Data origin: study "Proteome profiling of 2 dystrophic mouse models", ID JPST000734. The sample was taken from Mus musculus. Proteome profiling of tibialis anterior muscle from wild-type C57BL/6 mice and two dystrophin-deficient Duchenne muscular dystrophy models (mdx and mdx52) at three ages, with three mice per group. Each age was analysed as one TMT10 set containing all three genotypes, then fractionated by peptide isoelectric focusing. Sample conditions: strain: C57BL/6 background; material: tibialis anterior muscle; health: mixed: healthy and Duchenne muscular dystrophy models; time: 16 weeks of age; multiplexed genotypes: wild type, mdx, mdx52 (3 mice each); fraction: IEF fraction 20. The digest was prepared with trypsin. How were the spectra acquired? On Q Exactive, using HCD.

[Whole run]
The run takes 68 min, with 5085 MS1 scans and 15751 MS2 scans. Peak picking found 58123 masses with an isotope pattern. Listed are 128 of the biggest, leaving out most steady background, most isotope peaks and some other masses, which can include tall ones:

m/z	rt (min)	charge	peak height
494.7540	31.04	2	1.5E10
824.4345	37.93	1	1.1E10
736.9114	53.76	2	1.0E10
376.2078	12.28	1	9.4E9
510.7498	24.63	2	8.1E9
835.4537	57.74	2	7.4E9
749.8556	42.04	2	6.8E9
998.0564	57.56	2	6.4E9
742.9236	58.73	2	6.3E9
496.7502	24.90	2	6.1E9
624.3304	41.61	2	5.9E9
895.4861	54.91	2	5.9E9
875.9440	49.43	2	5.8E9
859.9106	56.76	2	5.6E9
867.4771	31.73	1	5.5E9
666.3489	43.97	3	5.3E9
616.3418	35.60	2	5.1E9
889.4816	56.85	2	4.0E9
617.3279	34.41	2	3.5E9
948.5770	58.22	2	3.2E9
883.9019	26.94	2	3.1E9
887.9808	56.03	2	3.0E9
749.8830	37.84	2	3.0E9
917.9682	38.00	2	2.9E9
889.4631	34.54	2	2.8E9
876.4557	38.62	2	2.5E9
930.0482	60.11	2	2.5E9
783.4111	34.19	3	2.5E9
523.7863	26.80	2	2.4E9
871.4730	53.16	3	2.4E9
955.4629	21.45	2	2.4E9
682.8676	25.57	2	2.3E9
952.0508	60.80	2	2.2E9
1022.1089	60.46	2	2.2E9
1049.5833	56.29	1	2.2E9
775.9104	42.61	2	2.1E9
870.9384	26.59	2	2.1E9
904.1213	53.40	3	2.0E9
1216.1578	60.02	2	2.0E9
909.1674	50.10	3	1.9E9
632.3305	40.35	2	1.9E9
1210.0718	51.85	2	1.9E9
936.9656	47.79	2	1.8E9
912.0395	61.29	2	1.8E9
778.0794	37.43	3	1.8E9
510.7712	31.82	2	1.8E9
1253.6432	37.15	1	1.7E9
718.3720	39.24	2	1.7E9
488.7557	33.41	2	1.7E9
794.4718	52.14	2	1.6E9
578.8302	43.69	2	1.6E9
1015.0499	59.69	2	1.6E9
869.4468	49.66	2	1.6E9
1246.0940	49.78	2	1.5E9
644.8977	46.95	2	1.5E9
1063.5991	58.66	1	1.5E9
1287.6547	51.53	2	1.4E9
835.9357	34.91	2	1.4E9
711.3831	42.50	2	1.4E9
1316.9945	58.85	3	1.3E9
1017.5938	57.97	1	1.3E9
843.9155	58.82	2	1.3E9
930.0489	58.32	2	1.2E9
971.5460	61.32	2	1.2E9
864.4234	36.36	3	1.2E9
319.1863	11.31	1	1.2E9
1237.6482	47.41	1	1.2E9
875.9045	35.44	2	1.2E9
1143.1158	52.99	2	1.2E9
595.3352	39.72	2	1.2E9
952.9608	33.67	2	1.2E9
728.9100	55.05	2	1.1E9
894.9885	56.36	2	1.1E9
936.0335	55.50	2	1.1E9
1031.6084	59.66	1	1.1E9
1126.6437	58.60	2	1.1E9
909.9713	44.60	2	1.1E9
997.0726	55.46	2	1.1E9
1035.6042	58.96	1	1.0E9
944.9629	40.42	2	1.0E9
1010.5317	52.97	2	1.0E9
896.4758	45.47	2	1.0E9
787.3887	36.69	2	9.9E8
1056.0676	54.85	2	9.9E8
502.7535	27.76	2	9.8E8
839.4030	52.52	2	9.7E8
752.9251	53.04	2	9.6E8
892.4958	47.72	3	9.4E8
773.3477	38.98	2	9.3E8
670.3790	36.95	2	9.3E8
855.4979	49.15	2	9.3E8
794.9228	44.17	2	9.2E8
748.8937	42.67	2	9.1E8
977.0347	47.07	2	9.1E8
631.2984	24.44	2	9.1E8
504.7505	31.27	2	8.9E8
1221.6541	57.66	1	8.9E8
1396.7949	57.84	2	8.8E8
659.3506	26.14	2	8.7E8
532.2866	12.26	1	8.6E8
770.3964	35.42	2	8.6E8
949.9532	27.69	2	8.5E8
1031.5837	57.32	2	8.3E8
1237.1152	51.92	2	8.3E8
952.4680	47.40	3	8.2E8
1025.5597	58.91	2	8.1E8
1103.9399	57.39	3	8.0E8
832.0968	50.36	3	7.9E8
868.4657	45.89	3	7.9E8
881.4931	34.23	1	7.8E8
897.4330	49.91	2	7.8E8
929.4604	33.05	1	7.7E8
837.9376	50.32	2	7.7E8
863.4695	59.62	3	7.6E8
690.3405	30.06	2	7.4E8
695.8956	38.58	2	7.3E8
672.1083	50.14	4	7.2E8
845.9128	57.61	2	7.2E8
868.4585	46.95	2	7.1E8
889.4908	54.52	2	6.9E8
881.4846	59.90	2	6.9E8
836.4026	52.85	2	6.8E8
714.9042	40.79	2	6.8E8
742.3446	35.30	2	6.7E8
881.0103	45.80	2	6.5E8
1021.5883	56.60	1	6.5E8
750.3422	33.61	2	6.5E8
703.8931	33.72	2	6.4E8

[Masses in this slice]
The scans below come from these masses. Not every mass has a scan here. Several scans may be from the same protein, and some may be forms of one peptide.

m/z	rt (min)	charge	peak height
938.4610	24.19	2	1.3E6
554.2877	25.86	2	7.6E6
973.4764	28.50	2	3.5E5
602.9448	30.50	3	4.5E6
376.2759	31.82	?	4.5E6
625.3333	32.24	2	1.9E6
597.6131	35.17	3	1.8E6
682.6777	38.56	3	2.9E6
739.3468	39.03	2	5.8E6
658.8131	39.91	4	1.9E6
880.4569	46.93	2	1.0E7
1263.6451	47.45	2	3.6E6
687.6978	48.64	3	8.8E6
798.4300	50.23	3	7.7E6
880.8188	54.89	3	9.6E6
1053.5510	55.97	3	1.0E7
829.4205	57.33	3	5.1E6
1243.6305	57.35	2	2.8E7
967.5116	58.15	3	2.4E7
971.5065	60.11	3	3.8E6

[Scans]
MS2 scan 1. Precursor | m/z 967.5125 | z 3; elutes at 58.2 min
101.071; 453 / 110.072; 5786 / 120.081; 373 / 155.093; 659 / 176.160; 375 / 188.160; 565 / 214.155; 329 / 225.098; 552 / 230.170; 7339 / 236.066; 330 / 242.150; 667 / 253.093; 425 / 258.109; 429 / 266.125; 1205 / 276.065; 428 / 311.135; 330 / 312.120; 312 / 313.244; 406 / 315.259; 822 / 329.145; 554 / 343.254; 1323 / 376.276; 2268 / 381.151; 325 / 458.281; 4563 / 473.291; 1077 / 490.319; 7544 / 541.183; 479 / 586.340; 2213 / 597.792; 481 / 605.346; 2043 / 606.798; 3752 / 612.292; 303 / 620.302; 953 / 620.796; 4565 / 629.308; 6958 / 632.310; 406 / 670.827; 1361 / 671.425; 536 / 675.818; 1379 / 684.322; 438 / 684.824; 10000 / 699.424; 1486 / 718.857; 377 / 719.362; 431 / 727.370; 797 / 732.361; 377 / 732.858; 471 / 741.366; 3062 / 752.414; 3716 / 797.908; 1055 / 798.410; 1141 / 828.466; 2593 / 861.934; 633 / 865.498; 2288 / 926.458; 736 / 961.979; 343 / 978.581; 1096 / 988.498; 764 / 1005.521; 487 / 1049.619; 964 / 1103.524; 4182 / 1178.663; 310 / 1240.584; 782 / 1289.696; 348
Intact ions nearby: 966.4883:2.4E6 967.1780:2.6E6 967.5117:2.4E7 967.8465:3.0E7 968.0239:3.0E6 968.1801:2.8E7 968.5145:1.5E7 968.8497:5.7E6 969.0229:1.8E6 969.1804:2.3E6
Fragment annotation: b9^2 684.824; y2 490.319; whole tag 230.170; imm(H) 110.072; b8^2 620.796; b2 458.281; b7 1103.524; y4 752.414; b10^2 741.366; b5 828.466; y5 865.498; y1 376.276; b3 586.340; y3 605.346; b4 699.424; b9-H2O^2 675.818; b1 343.254; HQ internal 266.125; b11^2 isotope 798.410; y6 978.581; y2-NH3 473.291; b11^2 797.908; y7 1049.619; a1 315.259; b8 1240.584; b6 988.498; b13^2 926.458; QL internal 242.150; b12^2 861.934; QEA internal 329.145; DH-CO internal 225.098; a4 671.425; C[Carbamidomethyl]DHQ internal 541.183; b10-NH3^2 732.858; imm(Q) 101.071; QE internal 258.109; C[Carbamidomethyl]D internal 276.065; DH internal 253.093; b10-H2O^2 732.361; imm(F) 120.081; y9-NH3 1289.696; b14^2 961.979; QEA-H2O internal 311.135; QL-CO internal 214.155; DHQ internal 381.151; y8 1178.663
Candidates, best first:
- [TMT6plex]-IDQLEC[Carbamidomethyl]DHQLIQEALIFDNK[TMT6plex] - 0.99
Source protein: Alpha-actinin-1 (Actn1, Q7TPR4)

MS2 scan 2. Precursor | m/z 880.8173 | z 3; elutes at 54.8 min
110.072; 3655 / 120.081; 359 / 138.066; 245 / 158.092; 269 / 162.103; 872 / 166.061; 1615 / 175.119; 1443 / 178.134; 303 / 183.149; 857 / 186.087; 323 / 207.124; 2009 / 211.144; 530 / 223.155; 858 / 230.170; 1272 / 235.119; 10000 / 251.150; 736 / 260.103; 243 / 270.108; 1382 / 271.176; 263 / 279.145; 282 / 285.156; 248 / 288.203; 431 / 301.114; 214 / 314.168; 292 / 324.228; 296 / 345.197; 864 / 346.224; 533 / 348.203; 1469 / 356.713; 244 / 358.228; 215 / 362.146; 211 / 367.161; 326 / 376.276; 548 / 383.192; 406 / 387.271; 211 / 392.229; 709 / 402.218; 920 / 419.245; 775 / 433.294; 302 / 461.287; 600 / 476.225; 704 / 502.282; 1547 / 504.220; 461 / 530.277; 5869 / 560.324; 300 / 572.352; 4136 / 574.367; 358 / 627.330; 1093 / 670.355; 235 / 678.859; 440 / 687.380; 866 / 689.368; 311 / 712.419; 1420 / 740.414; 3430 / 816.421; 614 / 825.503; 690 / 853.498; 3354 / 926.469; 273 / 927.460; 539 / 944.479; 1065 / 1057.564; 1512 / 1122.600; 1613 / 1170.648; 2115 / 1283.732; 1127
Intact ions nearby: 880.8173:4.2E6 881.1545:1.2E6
Fragment annotation: PH internal 235.119; b3 530.277; y5 572.352; imm(H) 110.072; b5 740.414; b6 853.498; y10 1170.648; PH-CO internal 207.124; b9 1122.600; a3 502.282; y9 1057.564; PHI internal 348.203; y1 175.119; a5 712.419; PGD internal 270.108; whole tag 230.170; y11 1283.732; b4 627.330; y8 944.479; b2 402.218; y6 687.380; b1 345.197; HI-CO internal 223.155; PI-CO internal 183.149; HI internal 251.150; a6 825.503; y7 816.421; PHIL internal 461.287; y8-NH3 927.460; PI internal 211.144; PGDPH internal 504.220; b11^2 678.859; y2 288.203; LPGD internal 383.192; PHILL internal 574.367; PGDP internal 367.161; GQ internal 186.087; PIL internal 324.228; y8-H2O 926.469; y1-NH3 158.092; y2-NH3 271.176; GQV internal 285.156; y6-NH3 670.355; DGQ internal 301.114; y3 387.271
Candidates, best first:
- [TMT6plex]-DGQPILPGDPHILLQEDGQVLR picked at isotope +1 - 0.99
Source protein: Hemicentin-2 (Hmcn2, A2AJ76)

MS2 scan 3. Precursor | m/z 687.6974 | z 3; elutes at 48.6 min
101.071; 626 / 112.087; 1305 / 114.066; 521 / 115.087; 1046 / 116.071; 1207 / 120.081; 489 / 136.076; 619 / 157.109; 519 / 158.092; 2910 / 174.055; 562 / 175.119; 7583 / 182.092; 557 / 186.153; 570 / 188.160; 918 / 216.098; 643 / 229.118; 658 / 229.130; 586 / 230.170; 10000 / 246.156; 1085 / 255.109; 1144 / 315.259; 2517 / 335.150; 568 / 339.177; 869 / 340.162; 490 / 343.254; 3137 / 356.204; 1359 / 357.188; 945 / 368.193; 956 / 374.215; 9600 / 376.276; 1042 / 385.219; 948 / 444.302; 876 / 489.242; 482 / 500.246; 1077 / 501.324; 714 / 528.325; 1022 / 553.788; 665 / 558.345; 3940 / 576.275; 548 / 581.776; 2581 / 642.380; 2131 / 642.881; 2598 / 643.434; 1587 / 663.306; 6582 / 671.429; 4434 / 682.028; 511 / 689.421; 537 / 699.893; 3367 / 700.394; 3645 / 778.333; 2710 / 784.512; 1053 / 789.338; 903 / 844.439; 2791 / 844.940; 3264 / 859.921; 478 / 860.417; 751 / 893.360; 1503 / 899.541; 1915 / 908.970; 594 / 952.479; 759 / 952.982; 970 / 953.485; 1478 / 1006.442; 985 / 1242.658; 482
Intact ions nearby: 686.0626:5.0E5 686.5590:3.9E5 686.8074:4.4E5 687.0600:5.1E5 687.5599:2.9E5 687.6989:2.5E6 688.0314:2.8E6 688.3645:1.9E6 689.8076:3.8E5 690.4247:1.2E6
Fragment annotation: whole tag 230.170; y3 374.215; y1 175.119; y6 663.306; b5 671.429; b4 558.345; b11^2 isotope 700.394; b11^2 699.893; b14^2 isotope 844.940; b1 343.254; y1-NH3 158.092; b14^2 844.439; y7 778.333; b10^2 isotope 642.881; y10^2 581.776; a1 315.259; b10^2 642.380; b7 899.541; a5 643.434; y8 893.360; y3-H2O 356.204; imm(R-NH3) 112.087; y2 246.156; DRLD internal 500.246; b6 784.512; b8^2 528.325; y9 1006.442; LDR internal 385.219; y3-NH3 357.188; b2 444.302; y16^2 isotope 860.417; b3 501.324; LD internal 229.118; TGG internal 216.098; imm(Q) 101.071; y2-NH3 229.130; y5 576.275; y1-H2O 157.109; prec-NH3^3 682.028; y4 489.242; y16^2 859.921
Candidates, best first:
- [TMT6plex]-LTGGLLDRLDDSSDQAR - 0.99
Source protein: Ankyrin-3 (Ank3, G5E8K5)

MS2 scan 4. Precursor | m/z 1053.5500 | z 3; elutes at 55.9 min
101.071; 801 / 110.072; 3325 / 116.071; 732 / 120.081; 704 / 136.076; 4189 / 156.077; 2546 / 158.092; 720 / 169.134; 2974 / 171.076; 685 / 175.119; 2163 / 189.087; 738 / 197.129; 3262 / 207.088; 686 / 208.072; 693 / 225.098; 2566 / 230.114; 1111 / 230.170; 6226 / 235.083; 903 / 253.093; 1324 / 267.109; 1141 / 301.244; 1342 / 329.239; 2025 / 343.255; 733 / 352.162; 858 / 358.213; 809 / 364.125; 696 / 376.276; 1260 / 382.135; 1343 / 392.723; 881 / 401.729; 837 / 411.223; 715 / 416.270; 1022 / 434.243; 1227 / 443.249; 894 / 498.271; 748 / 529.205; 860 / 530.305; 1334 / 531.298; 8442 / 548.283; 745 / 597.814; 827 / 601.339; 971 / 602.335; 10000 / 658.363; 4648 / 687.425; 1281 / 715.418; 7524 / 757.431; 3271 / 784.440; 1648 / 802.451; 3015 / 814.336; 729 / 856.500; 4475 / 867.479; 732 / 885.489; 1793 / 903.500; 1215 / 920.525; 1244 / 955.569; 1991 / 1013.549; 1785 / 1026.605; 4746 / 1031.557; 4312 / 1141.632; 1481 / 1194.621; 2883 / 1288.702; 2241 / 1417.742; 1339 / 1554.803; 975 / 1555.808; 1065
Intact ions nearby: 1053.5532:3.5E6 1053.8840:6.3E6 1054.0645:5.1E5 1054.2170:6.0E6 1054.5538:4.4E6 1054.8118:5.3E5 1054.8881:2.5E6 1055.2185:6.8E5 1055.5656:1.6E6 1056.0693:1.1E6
Fragment annotation: b4 602.335; b3 531.298; b5 715.418; whole tag 230.170; y12 1026.605; y8 658.363; y10 856.500; b8 1031.557; imm(Y) 136.076; imm(H) 110.072; y9 757.431; PV internal 197.129; b6 802.451; PV-CO internal 169.134; b9 1194.621; DH-CO internal 225.098; y14 1288.702; y1 175.119; b1 329.239; y11 955.569; b7-H2O 885.489; b8-H2O 1013.549; b6-H2O 784.440; y13 1141.632; DHE internal 382.135; a1 301.244; y15 1417.742; y6 530.305; DH internal 253.093; a5 687.425; b7 903.500; HE internal 267.109; TQ internal 230.114; y16 isotope 1555.808; b2 416.270; y16 1554.803; y7 601.339; DHEF internal 529.205; VDH internal 352.162; imm(Q) 101.071; PVVDH internal 548.283; ST internal 189.087; y1-NH3 158.092; PVVD internal 411.223; imm(F) 120.081; DHE-H2O internal 364.125; ST-H2O internal 171.076
Candidates, best first:
- [TMT6plex]-VSDAISTQYPVVDHEFDAVVVGAGGAGLR - 0.99
Source protein: Succinate dehydrogenase [ubiquinone] flavoprotein subunit, mitochondrial (Sdha, Q8K2B3)

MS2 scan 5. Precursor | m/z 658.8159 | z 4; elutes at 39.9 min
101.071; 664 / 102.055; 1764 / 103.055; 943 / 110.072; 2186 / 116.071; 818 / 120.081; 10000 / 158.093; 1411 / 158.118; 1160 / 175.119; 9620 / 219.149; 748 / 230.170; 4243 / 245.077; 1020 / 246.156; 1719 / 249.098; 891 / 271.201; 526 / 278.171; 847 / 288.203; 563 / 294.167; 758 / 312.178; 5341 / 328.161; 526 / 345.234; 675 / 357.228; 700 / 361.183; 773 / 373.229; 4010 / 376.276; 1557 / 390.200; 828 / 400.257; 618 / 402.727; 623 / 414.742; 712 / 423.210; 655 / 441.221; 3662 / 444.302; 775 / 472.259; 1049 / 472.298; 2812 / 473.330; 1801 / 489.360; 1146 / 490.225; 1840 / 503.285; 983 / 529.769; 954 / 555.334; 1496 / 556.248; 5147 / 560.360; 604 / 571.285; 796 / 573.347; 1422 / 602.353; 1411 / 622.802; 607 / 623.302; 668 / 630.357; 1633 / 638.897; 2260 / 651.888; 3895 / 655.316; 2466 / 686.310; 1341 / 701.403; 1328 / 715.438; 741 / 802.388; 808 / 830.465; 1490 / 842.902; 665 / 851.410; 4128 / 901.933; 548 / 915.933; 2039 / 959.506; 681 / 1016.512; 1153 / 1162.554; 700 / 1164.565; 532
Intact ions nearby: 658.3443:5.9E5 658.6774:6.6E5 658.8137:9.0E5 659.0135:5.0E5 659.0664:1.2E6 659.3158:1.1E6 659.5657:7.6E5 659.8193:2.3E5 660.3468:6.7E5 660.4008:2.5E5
Fragment annotation: imm(F) 120.081; y1 175.119; y2 312.178; y4 556.248; whole tag 230.170; b13^2 851.410; b1 373.229; y3 441.221; b2 472.298; y5 655.316; imm(H) 110.072; b14^2 915.933; imm(E) 102.055; b3-H2O 555.334; b3 573.347; y1-NH3 158.093; b4 701.403; b7 1016.512; ED internal 245.077; y6 802.388; a2 444.302; y2-H2O 294.167; a1 345.234; b13-NH3^2 842.902; imm(Q) 101.071; y3-H2O 423.210; y5^2 328.161
Candidates, best first:
- [TMT6plex]-E[Methyl]VTQAEDDRELGDEFVDEHR - 0.90
Source protein: Fibronectin type III and SPRY domain-containing protein 2 (Fsd2, Q8BZ52)

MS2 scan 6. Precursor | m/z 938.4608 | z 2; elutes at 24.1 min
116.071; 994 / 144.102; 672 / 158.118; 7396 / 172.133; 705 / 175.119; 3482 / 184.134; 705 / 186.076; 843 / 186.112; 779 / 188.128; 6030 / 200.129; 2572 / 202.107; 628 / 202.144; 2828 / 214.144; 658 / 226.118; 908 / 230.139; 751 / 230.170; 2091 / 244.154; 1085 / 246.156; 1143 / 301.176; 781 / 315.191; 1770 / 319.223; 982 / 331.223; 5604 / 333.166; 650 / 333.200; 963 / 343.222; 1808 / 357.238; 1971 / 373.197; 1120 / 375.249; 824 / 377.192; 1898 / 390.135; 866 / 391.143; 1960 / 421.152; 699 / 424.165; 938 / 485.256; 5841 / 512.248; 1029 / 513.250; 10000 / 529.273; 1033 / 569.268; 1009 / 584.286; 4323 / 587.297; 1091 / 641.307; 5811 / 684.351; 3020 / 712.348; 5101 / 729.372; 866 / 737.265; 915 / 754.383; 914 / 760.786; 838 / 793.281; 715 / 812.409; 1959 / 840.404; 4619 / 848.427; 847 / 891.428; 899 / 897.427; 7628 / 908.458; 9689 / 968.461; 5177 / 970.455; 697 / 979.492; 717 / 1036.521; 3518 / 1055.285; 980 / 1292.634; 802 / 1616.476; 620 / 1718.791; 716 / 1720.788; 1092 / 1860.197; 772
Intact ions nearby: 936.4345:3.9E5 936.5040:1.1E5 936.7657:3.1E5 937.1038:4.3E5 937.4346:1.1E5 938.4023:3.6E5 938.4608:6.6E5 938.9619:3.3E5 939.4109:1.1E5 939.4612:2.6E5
Fragment annotation: b3 513.250; y10 908.458; b8 897.427; a3 485.256; b5 641.307; b9 968.461; b6 712.348; b7 840.404; b4 584.286; y12 1036.521; y1 175.119; a6 684.351; whole tag 230.170; a7 812.409; y5 529.273; y5-NH3 512.248; y6-NH3 569.268; y8 754.383; GAP internal 226.118; y10-NH3 891.428; y15 1292.634; y11 979.492
Candidates, best first:
- [TMT6plex]-D[Dehydrated]GEAGAQGAPGPAGPAGER - 0.75
- [TMT6plex]-DGE[Dehydrated]AGAQGAPGPAGPAGER - 0.10
The peaks do not settle the modification site.
Source protein: Collagen alpha-1(I) chain (Col1a1, P11087)

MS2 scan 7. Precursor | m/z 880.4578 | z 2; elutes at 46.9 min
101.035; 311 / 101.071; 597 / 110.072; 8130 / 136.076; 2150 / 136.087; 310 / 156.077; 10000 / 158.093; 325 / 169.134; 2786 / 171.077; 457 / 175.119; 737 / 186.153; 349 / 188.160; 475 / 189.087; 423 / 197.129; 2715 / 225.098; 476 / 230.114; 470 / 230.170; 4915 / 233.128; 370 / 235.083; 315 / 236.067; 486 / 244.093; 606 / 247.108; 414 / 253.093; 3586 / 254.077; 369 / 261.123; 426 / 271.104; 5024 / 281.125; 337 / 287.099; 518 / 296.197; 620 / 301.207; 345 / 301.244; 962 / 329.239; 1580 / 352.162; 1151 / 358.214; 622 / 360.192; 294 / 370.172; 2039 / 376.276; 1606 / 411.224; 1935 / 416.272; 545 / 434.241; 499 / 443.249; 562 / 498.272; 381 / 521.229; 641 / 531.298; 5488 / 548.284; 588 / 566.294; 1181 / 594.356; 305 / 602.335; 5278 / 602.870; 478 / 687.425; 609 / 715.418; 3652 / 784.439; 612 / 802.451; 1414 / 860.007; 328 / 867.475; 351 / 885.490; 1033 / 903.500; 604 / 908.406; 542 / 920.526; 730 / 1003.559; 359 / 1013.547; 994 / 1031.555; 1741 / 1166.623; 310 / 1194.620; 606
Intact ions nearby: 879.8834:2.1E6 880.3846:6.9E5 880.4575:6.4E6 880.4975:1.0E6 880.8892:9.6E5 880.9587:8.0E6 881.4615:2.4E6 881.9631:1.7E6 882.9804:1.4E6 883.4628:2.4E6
Compared with scan 4, this peptide measures about 1398.73 Da lighter. The peaks in common include that scan's b2, b3, b4, b5, b6, b7, b8 and b9. Moved by the same mass: that scan's y16 to 156.077 (y1 here).
Fragment annotation: y1 156.077; imm(H) 110.072; b3 531.298; b4 602.335; y2 271.104; whole tag 230.170; b5 715.418; y2-H2O 253.093; PV-CO internal 169.134; PV internal 197.129; imm(Y) 136.076; y3 370.172; PVVD internal 411.224; b8 1031.555; b1 329.239; b6 802.451; y5 566.294; y3-H2O 352.162; b7-H2O 885.490; b8-H2O 1013.547; a1 301.244; PVV internal 296.197; b6-H2O 784.439; a5 687.425; b9 1194.620; b7 903.500; imm(Q) 101.071; y5-H2O 548.284; b2 416.272; TQ internal 230.114; ST-H2O internal 171.077; YP internal 261.123; ST internal 189.087; YP-CO internal 233.128; a8 1003.559; a9 1166.623; YPV internal 360.192
Candidates, best first:
- [TMT6plex]-VSDAISTQYPVVDH - 0.99
Source protein: Succinate dehydrogenase [ubiquinone] flavoprotein subunit, mitochondrial (Sdha, Q8K2B3)

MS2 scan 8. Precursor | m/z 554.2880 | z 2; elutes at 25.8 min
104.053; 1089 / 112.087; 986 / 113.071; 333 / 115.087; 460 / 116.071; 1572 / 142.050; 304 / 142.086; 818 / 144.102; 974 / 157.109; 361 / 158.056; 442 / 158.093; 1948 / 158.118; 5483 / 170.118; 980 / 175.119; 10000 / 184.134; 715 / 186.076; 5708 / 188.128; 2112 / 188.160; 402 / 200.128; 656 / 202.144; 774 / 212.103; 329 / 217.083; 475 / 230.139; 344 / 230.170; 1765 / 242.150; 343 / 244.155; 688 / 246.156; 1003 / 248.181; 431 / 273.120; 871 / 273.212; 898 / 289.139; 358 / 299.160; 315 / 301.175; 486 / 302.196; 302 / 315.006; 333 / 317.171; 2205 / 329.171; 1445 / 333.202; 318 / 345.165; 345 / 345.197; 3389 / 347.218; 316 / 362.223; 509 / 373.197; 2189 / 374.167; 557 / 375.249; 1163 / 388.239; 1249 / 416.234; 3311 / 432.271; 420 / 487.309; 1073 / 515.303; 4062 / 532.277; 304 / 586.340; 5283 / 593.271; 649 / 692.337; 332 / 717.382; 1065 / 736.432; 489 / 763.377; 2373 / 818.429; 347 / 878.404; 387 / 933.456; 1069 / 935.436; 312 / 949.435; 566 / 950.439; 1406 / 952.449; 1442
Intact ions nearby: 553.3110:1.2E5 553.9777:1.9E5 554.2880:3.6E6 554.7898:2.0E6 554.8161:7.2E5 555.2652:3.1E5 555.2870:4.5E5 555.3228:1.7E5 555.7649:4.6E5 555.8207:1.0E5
Fragment annotation: y1 175.119; b4 586.340; b3 515.303; b1 345.197; b2 416.234; y7 763.377; y1-NH3 158.093; whole tag 230.170; a2 388.239; imm(M) 104.053; a3 487.309; b7 933.456; b5 717.382; imm(R-NH3) 112.087; y2-NH3 273.120; y5 593.271; y3-NH3 374.167; TD internal 217.083; y1-H2O 157.109; b6 818.429; AVA internal 242.150; y6 692.337
Candidates, best first:
- [TMT6plex]-DAVAMTDR - 0.99
Source protein: Fibronectin type III and SPRY domain-containing protein 2 (Fsd2, Q8BZ52)

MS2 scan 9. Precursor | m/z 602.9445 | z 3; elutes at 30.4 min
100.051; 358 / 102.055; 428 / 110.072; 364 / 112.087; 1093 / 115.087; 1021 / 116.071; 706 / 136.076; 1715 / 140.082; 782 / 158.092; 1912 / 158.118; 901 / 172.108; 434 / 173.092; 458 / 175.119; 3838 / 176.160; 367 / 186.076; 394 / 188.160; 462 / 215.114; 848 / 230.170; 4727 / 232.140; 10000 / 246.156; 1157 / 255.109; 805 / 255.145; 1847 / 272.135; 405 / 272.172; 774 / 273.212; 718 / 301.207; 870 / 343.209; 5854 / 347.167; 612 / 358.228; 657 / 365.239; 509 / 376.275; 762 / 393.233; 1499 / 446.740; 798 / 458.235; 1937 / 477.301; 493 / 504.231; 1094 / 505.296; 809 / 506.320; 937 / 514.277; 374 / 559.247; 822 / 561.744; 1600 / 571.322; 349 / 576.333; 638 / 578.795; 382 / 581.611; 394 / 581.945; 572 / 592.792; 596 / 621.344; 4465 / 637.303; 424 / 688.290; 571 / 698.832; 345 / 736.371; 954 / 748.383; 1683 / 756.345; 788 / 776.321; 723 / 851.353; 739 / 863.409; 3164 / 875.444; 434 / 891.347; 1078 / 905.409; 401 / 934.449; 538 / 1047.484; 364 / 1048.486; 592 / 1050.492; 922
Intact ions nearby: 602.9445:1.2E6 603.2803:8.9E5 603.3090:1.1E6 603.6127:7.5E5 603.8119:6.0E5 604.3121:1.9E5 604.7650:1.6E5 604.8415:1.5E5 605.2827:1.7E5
Fragment annotation: y2 232.140; whole tag 230.170; b3 621.344; y1 175.119; y1-NH3 158.092; imm(Y) 136.076; b1 393.233; imm(R-NH3) 112.087; b4 736.371; b2 506.320; y2-NH3 215.114; y5-CH4SO 559.247; b5^2 446.740; y7-CH4SO 851.353; y3 347.167; b7^2 592.792; prec-CH4SO^3 isotope 581.945; y6-CH4SO 688.290; a1 365.239; b5-NH3 875.444; imm(E) 102.055; prec-CH4SO^3 581.611
Candidates, best first:
- [TMT6plex]-YLDDRYEM[Oxidation]EDGR - 0.99
Source protein: Adenylate cyclase type 9 (Adcy9, P51830)

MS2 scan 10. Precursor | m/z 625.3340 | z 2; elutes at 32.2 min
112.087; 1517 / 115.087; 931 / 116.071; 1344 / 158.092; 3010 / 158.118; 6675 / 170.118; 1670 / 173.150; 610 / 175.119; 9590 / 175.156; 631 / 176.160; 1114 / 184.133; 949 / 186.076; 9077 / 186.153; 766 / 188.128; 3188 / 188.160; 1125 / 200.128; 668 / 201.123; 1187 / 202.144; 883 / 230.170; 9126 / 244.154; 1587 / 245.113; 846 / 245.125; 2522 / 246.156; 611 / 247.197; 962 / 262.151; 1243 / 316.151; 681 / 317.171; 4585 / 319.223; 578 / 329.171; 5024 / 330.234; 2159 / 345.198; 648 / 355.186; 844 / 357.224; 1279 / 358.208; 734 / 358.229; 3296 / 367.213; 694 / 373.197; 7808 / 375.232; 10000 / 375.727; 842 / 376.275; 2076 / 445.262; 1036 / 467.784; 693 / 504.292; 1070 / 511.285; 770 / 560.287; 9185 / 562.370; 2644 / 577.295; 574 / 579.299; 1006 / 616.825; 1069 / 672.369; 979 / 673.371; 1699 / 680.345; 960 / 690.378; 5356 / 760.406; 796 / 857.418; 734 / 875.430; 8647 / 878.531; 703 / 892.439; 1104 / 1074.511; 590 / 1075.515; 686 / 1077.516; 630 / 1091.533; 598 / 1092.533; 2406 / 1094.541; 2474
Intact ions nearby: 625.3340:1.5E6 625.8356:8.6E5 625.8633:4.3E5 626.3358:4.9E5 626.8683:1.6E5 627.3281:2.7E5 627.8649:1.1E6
Fragment annotation: y3 375.232; y1 175.119; b3 560.287; whole tag 230.170; b6 875.430; y6 690.378; b1 358.229; y1-NH3 158.092; y2-NH3 245.125; a1 330.234; b4 673.371; imm(R-NH3) 112.087; y3-H2O 357.224; y2 262.151; LS internal 201.123; y8 892.439; prec-NH3^2 616.825; b2 445.262; y6-H2O 672.369; b5 760.406; y3-NH3 358.208; b6-H2O 857.418; SDL internal 316.151; y5 577.295
Candidates, best first:
- [TMT6plex]-QSDLSDLSR - 0.99
Source protein: Ankyrin repeat domain-containing protein 27 (Ankrd27, Q3UMR0)

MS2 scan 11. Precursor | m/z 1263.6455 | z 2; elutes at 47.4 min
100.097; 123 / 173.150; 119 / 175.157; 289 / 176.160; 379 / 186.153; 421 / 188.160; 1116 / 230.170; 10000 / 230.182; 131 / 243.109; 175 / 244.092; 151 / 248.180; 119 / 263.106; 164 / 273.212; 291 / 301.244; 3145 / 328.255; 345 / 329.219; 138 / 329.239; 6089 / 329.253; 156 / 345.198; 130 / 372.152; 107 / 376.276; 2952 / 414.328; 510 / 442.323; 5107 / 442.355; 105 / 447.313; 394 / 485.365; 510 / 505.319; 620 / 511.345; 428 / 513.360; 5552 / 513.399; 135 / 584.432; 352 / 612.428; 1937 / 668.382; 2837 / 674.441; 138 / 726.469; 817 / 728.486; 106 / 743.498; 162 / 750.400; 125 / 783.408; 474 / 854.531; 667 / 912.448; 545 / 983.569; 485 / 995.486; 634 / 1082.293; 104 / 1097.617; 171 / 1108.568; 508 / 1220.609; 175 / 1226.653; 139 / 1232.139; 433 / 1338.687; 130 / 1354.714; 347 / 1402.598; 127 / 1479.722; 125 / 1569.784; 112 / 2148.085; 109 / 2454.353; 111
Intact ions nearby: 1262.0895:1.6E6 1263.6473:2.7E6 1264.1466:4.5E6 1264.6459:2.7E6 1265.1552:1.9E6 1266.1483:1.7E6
Fragment annotation: whole tag 230.170; b1 329.239; b3 513.360; b2 442.323; a1 301.244; y1 376.276; y3 668.382; b4 612.428; b5 726.469; b6 854.531; y6-CH4SO 995.486; y2 505.319; y5 912.448; a2 414.328; a3 485.365; y7-CH4SO 1108.568; b7 983.569; y4 783.408; a4 584.432; b10 1354.714; NQ internal 243.109; b8 1097.617; EN internal 244.092; b9 1226.653; y10-CH4SO 1479.722; NQE internal 372.152
Candidates, best first:
- [TMT6plex]-VLAVNQENEQLM[Oxidation]EDYEK[TMT6plex] - 0.99
Source protein: Alpha-actinin-1 (Actn1, Q7TPR4)

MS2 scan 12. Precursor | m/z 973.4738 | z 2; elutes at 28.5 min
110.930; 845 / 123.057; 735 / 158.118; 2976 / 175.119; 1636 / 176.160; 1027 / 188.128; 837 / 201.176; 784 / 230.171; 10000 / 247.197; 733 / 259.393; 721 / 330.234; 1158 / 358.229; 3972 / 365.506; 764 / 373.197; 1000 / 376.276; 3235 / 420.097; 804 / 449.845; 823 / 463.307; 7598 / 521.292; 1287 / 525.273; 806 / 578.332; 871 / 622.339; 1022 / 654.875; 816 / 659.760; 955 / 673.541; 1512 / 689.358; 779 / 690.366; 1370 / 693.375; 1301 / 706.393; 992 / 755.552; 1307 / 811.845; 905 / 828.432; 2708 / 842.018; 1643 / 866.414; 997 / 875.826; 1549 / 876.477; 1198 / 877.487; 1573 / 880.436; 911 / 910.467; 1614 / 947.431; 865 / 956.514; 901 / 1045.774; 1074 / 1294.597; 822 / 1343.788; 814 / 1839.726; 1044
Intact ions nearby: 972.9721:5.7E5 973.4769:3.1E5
Fragment annotation: whole tag 230.171; y2 463.307; b1 358.229; y1 376.276; b4 693.375; b2 521.292; a1 330.234; b3 622.339; y4 706.393; y3 578.332
Candidates, best first:
- [TMT6plex]-QYTAADC[Carbamidomethyl]AEQDSK[TMT6plex] picked at isotope +1 - 0.99
Source protein: Ankyrin repeat domain-containing protein 27 (Ankrd27, Q3UMR0)

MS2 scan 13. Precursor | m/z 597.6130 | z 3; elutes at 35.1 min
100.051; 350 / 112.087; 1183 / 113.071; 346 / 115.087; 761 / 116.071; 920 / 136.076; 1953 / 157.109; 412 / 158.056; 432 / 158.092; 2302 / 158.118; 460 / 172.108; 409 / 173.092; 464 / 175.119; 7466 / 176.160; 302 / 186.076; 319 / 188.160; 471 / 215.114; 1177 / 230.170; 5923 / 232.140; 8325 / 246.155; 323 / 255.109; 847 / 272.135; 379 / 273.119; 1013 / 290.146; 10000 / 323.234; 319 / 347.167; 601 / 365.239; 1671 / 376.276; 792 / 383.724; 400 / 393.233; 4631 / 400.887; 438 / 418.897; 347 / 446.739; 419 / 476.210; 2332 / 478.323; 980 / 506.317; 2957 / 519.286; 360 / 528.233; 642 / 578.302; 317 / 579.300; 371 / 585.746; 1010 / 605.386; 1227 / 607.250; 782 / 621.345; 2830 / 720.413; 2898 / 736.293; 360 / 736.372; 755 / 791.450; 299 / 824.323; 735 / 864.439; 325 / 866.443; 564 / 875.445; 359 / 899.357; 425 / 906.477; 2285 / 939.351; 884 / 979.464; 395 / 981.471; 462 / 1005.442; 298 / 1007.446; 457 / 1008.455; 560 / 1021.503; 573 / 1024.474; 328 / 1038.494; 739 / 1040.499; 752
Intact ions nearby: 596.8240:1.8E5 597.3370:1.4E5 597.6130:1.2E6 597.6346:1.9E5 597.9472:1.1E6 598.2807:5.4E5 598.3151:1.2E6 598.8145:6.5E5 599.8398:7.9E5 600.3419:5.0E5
Against scan 9, the neutral mass is about 15.99 Da lighter. The peaks in common include scan 9's b1, b2, b3, b4, b5^2, y1, y2 and y3.
Fragment annotation: y2 232.140; y1 175.119; whole tag 230.170; b1 393.233; b2 506.317; b3 621.345; y4 476.210; y1-NH3 158.092; imm(Y) 136.076; a1 365.239; imm(R-NH3) 112.087; y2-NH3 215.114; y9^2 585.746; a2 478.323; y5 607.250; b4 736.372; y8^2 528.233; y3 347.167; y7 899.357; b5^2 446.739; y1-H2O 157.109; DR internal 272.135; y6 736.293; b5-NH3 875.445
Candidates, best first:
- [TMT6plex]-YLDDRYEMEDGR - 0.99
Source protein: Adenylate cyclase type 9 (Adcy9, P51830)

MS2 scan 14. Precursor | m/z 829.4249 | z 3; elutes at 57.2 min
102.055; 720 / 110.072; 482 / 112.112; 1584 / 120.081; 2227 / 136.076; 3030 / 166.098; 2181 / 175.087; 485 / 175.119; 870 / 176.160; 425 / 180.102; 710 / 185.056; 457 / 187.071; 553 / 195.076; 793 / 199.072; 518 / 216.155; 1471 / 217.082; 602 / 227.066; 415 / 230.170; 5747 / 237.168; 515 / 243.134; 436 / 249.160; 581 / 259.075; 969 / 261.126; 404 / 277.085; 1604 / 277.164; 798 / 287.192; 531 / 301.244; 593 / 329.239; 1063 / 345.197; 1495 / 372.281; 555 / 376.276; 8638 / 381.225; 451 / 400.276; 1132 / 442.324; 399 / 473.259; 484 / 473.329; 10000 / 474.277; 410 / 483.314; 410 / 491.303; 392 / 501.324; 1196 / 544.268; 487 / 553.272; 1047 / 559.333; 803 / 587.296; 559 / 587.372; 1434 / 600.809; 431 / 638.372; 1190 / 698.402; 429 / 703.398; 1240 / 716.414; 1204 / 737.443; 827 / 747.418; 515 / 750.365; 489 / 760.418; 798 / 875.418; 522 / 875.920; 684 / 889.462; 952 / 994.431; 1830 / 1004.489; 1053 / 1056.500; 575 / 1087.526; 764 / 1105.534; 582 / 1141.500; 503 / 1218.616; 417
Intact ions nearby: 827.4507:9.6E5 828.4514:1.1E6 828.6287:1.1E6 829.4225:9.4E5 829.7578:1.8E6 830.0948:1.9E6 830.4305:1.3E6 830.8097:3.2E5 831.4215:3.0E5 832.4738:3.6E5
Fragment annotation: y2 473.329; y1 376.276; whole tag 230.170; imm(Y) 136.076; M[Oxidation]E internal 277.085; y3 587.372; b4 703.398; y4 716.414; b3 501.324; b2 400.276; b7 1004.489; M[Oxidation]E-H2O internal 259.075; b6 889.462; b5 760.418; b8-H2O 1087.526; imm(E) 102.055; DT internal 217.082; b8 1105.534; a2 372.281; GE internal 187.071; b1 287.192; DT-H2O internal 199.072; y2^2 237.168; LE internal 243.134; y4-H2O 698.402; b9 1218.616; b3-H2O 483.314; LM[Oxidation] internal 261.126
Candidates, best first:
- [TMT6plex]-GITW[Oxidation]GEDTLM[Oxidation]EYLENPK[TMT6plex] - 0.90
Source protein: Cytochrome c, somatic (Cycs, P62897)

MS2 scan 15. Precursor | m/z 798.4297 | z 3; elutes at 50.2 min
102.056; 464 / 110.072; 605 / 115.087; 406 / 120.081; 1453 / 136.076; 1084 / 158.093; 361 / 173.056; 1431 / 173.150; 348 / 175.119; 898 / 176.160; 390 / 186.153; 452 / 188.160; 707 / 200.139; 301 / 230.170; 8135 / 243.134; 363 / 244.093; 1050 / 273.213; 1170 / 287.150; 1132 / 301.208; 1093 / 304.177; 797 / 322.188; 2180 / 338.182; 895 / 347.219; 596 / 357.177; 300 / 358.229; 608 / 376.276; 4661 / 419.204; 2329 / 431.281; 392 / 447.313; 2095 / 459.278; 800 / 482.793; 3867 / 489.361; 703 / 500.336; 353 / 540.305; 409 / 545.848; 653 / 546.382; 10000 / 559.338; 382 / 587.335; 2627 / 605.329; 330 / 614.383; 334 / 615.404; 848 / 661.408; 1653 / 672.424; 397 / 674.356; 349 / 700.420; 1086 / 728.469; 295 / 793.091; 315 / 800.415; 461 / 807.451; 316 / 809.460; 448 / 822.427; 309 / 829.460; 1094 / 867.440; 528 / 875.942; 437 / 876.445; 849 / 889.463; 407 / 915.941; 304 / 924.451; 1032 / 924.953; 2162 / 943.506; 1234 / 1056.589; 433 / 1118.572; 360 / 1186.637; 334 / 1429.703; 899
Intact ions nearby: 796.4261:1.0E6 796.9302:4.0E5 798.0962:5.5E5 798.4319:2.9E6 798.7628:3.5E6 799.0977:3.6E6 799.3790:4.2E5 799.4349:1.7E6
Fragment annotation: y3 546.382; whole tag 230.170; y1 376.276; y6^2 482.793; b4 587.335; DFR internal 419.204; b14^2 isotope 924.953; y4 661.408; imm(F) 120.081; DG internal 173.056; b7 943.506; a1 273.213; b6 829.460; b1 301.208; b5 700.420; EN internal 244.093; b14^2 924.451; b11 1429.703; b3 459.278; FR internal 304.177; y2 489.361; b2 358.229; imm(E) 102.056; b8 1056.589; y7^2 540.305; a5 672.424; a3 431.281; a4 559.338; IE internal 243.134; b14-NH3^2 915.941; IEN internal 357.177
Candidates, best first:
- [TMT6plex]-AGTQIENIEEDFRDGLK[TMT6plex] - 0.99
Source protein: Alpha-actinin-1 (Actn1, Q7TPR4)

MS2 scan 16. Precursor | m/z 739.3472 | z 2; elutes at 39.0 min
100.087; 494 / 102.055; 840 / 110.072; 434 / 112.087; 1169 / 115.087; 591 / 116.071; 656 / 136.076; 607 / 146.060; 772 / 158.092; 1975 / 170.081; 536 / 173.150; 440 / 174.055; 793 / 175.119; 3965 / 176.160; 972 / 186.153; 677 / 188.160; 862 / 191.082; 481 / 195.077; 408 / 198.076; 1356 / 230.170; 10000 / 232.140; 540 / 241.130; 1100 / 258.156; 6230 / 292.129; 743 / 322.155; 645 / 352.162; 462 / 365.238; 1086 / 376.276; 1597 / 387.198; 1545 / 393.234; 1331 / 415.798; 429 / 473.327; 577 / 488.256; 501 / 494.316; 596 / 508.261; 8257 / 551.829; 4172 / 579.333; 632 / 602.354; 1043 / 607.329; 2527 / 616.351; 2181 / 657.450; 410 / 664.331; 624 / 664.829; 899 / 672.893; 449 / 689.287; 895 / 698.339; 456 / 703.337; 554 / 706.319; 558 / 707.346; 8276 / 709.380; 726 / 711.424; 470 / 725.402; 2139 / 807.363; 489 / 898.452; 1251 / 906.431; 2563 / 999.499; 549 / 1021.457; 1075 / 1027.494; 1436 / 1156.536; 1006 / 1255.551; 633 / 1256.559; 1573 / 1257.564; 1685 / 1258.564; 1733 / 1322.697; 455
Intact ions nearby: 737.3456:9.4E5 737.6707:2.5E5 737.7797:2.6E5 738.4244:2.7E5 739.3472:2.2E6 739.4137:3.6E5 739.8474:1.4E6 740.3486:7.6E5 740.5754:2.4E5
Fragment annotation: whole tag 230.170; prec-CH4SO^2 707.346; b2 508.261; y2-CH4SO 258.156; y1 175.119; y7-CH4SO 906.431; b3 607.329; y1-NH3 158.092; y3-CH4SO 387.198; b6 1027.494; b1 393.234; b5 898.452; imm(R-NH3) 112.087; a1 365.238; y8-CH4SO 1021.457; b7 1156.536; imm(E) 102.055; y2 322.155; a3 579.333; imm(Y) 136.076; y5-CH4SO 706.319; a6 999.499; y6-CH4SO 807.363
Candidates, best first:
- [TMT6plex]-YDVTW[Trp->Kynurenin]EEM[Oxidation]R - 0.85
Source protein: ER membrane protein complex subunit 2 (Emc2, Q9CRD2)

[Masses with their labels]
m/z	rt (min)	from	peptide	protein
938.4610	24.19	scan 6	[TMT6plex]-D[Dehydrated]GEAGAQGAPGPAGPAGER (site uncertain)	Col1a1
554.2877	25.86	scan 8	[TMT6plex]-DAVAMTDR	Fsd2
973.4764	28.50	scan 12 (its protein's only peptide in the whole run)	[TMT6plex]-QYTAADC[Carbamidomethyl]AEQDSK[TMT6plex] picked at isotope +1	Ankrd27 (rests on one peptide)
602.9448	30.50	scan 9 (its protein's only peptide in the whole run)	[TMT6plex]-YLDDRYEM[Oxidation]EDGR	Adcy9 (rests on one peptide)
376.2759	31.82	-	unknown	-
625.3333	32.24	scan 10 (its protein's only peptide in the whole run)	[TMT6plex]-QSDLSDLSR	Ankrd27 (rests on one peptide)
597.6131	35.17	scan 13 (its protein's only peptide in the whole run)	[TMT6plex]-YLDDRYEMEDGR	Adcy9 (rests on one peptide)
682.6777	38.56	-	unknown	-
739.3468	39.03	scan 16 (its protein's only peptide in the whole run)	[TMT6plex]-YDVTW[Trp->Kynurenin]EEM[Oxidation]R	Emc2 (rests on one peptide)
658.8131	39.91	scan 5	[TMT6plex]-E[Methyl]VTQAEDDRELGDEFVDEHR	Fsd2
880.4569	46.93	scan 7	[TMT6plex]-VSDAISTQYPVVDH	Sdha
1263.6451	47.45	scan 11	[TMT6plex]-VLAVNQENEQLM[Oxidation]EDYEK[TMT6plex]	Actn1
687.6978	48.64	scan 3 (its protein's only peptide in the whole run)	[TMT6plex]-LTGGLLDRLDDSSDQAR	Ank3 (rests on one peptide)
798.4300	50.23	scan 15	[TMT6plex]-AGTQIENIEEDFRDGLK[TMT6plex]	Actn1
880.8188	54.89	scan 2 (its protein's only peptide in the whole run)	[TMT6plex]-DGQPILPGDPHILLQEDGQVLR picked at isotope +1	Hmcn2 (rests on one peptide)
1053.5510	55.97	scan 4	[TMT6plex]-VSDAISTQYPVVDHEFDAVVVGAGGAGLR	Sdha
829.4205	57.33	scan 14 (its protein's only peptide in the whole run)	[TMT6plex]-GITW[Oxidation]GEDTLM[Oxidation]EYLENPK[TMT6plex]	Cycs (rests on one peptide)
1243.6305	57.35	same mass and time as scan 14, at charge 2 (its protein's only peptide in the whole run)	[TMT6plex]-GITW[Oxidation]GEDTLM[Oxidation]EYLENPK[TMT6plex]	Cycs (rests on one peptide)
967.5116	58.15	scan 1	[TMT6plex]-IDQLEC[Carbamidomethyl]DHQLIQEALIFDNK[TMT6plex]	Actn1
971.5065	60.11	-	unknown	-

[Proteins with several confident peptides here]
- Scans 1, 11 and 15: 3 peptides of Alpha-actinin-1 (Actn1, Q7TPR4). These scans cover residues 48-64, 265-281 and 685-704 of its 892 residues.
- Scans 4 and 7: 2 peptides of Succinate dehydrogenase [ubiquinone] flavoprotein subunit, mitochondrial (Sdha, Q8K2B3). These scans cover residues 47-75 of its 664 residues.
- Scans 5 and 8: 2 peptides of Fibronectin type III and SPRY domain-containing protein 2 (Fsd2, Q8BZ52). These scans cover residues 47-66 and 290-297 of its 716 residues.
- Scans 10 and 12: 2 peptides of Ankyrin repeat domain-containing protein 27 (Ankrd27, Q3UMR0). These scans cover residues 875-887 and 982-990 of its 1048 residues.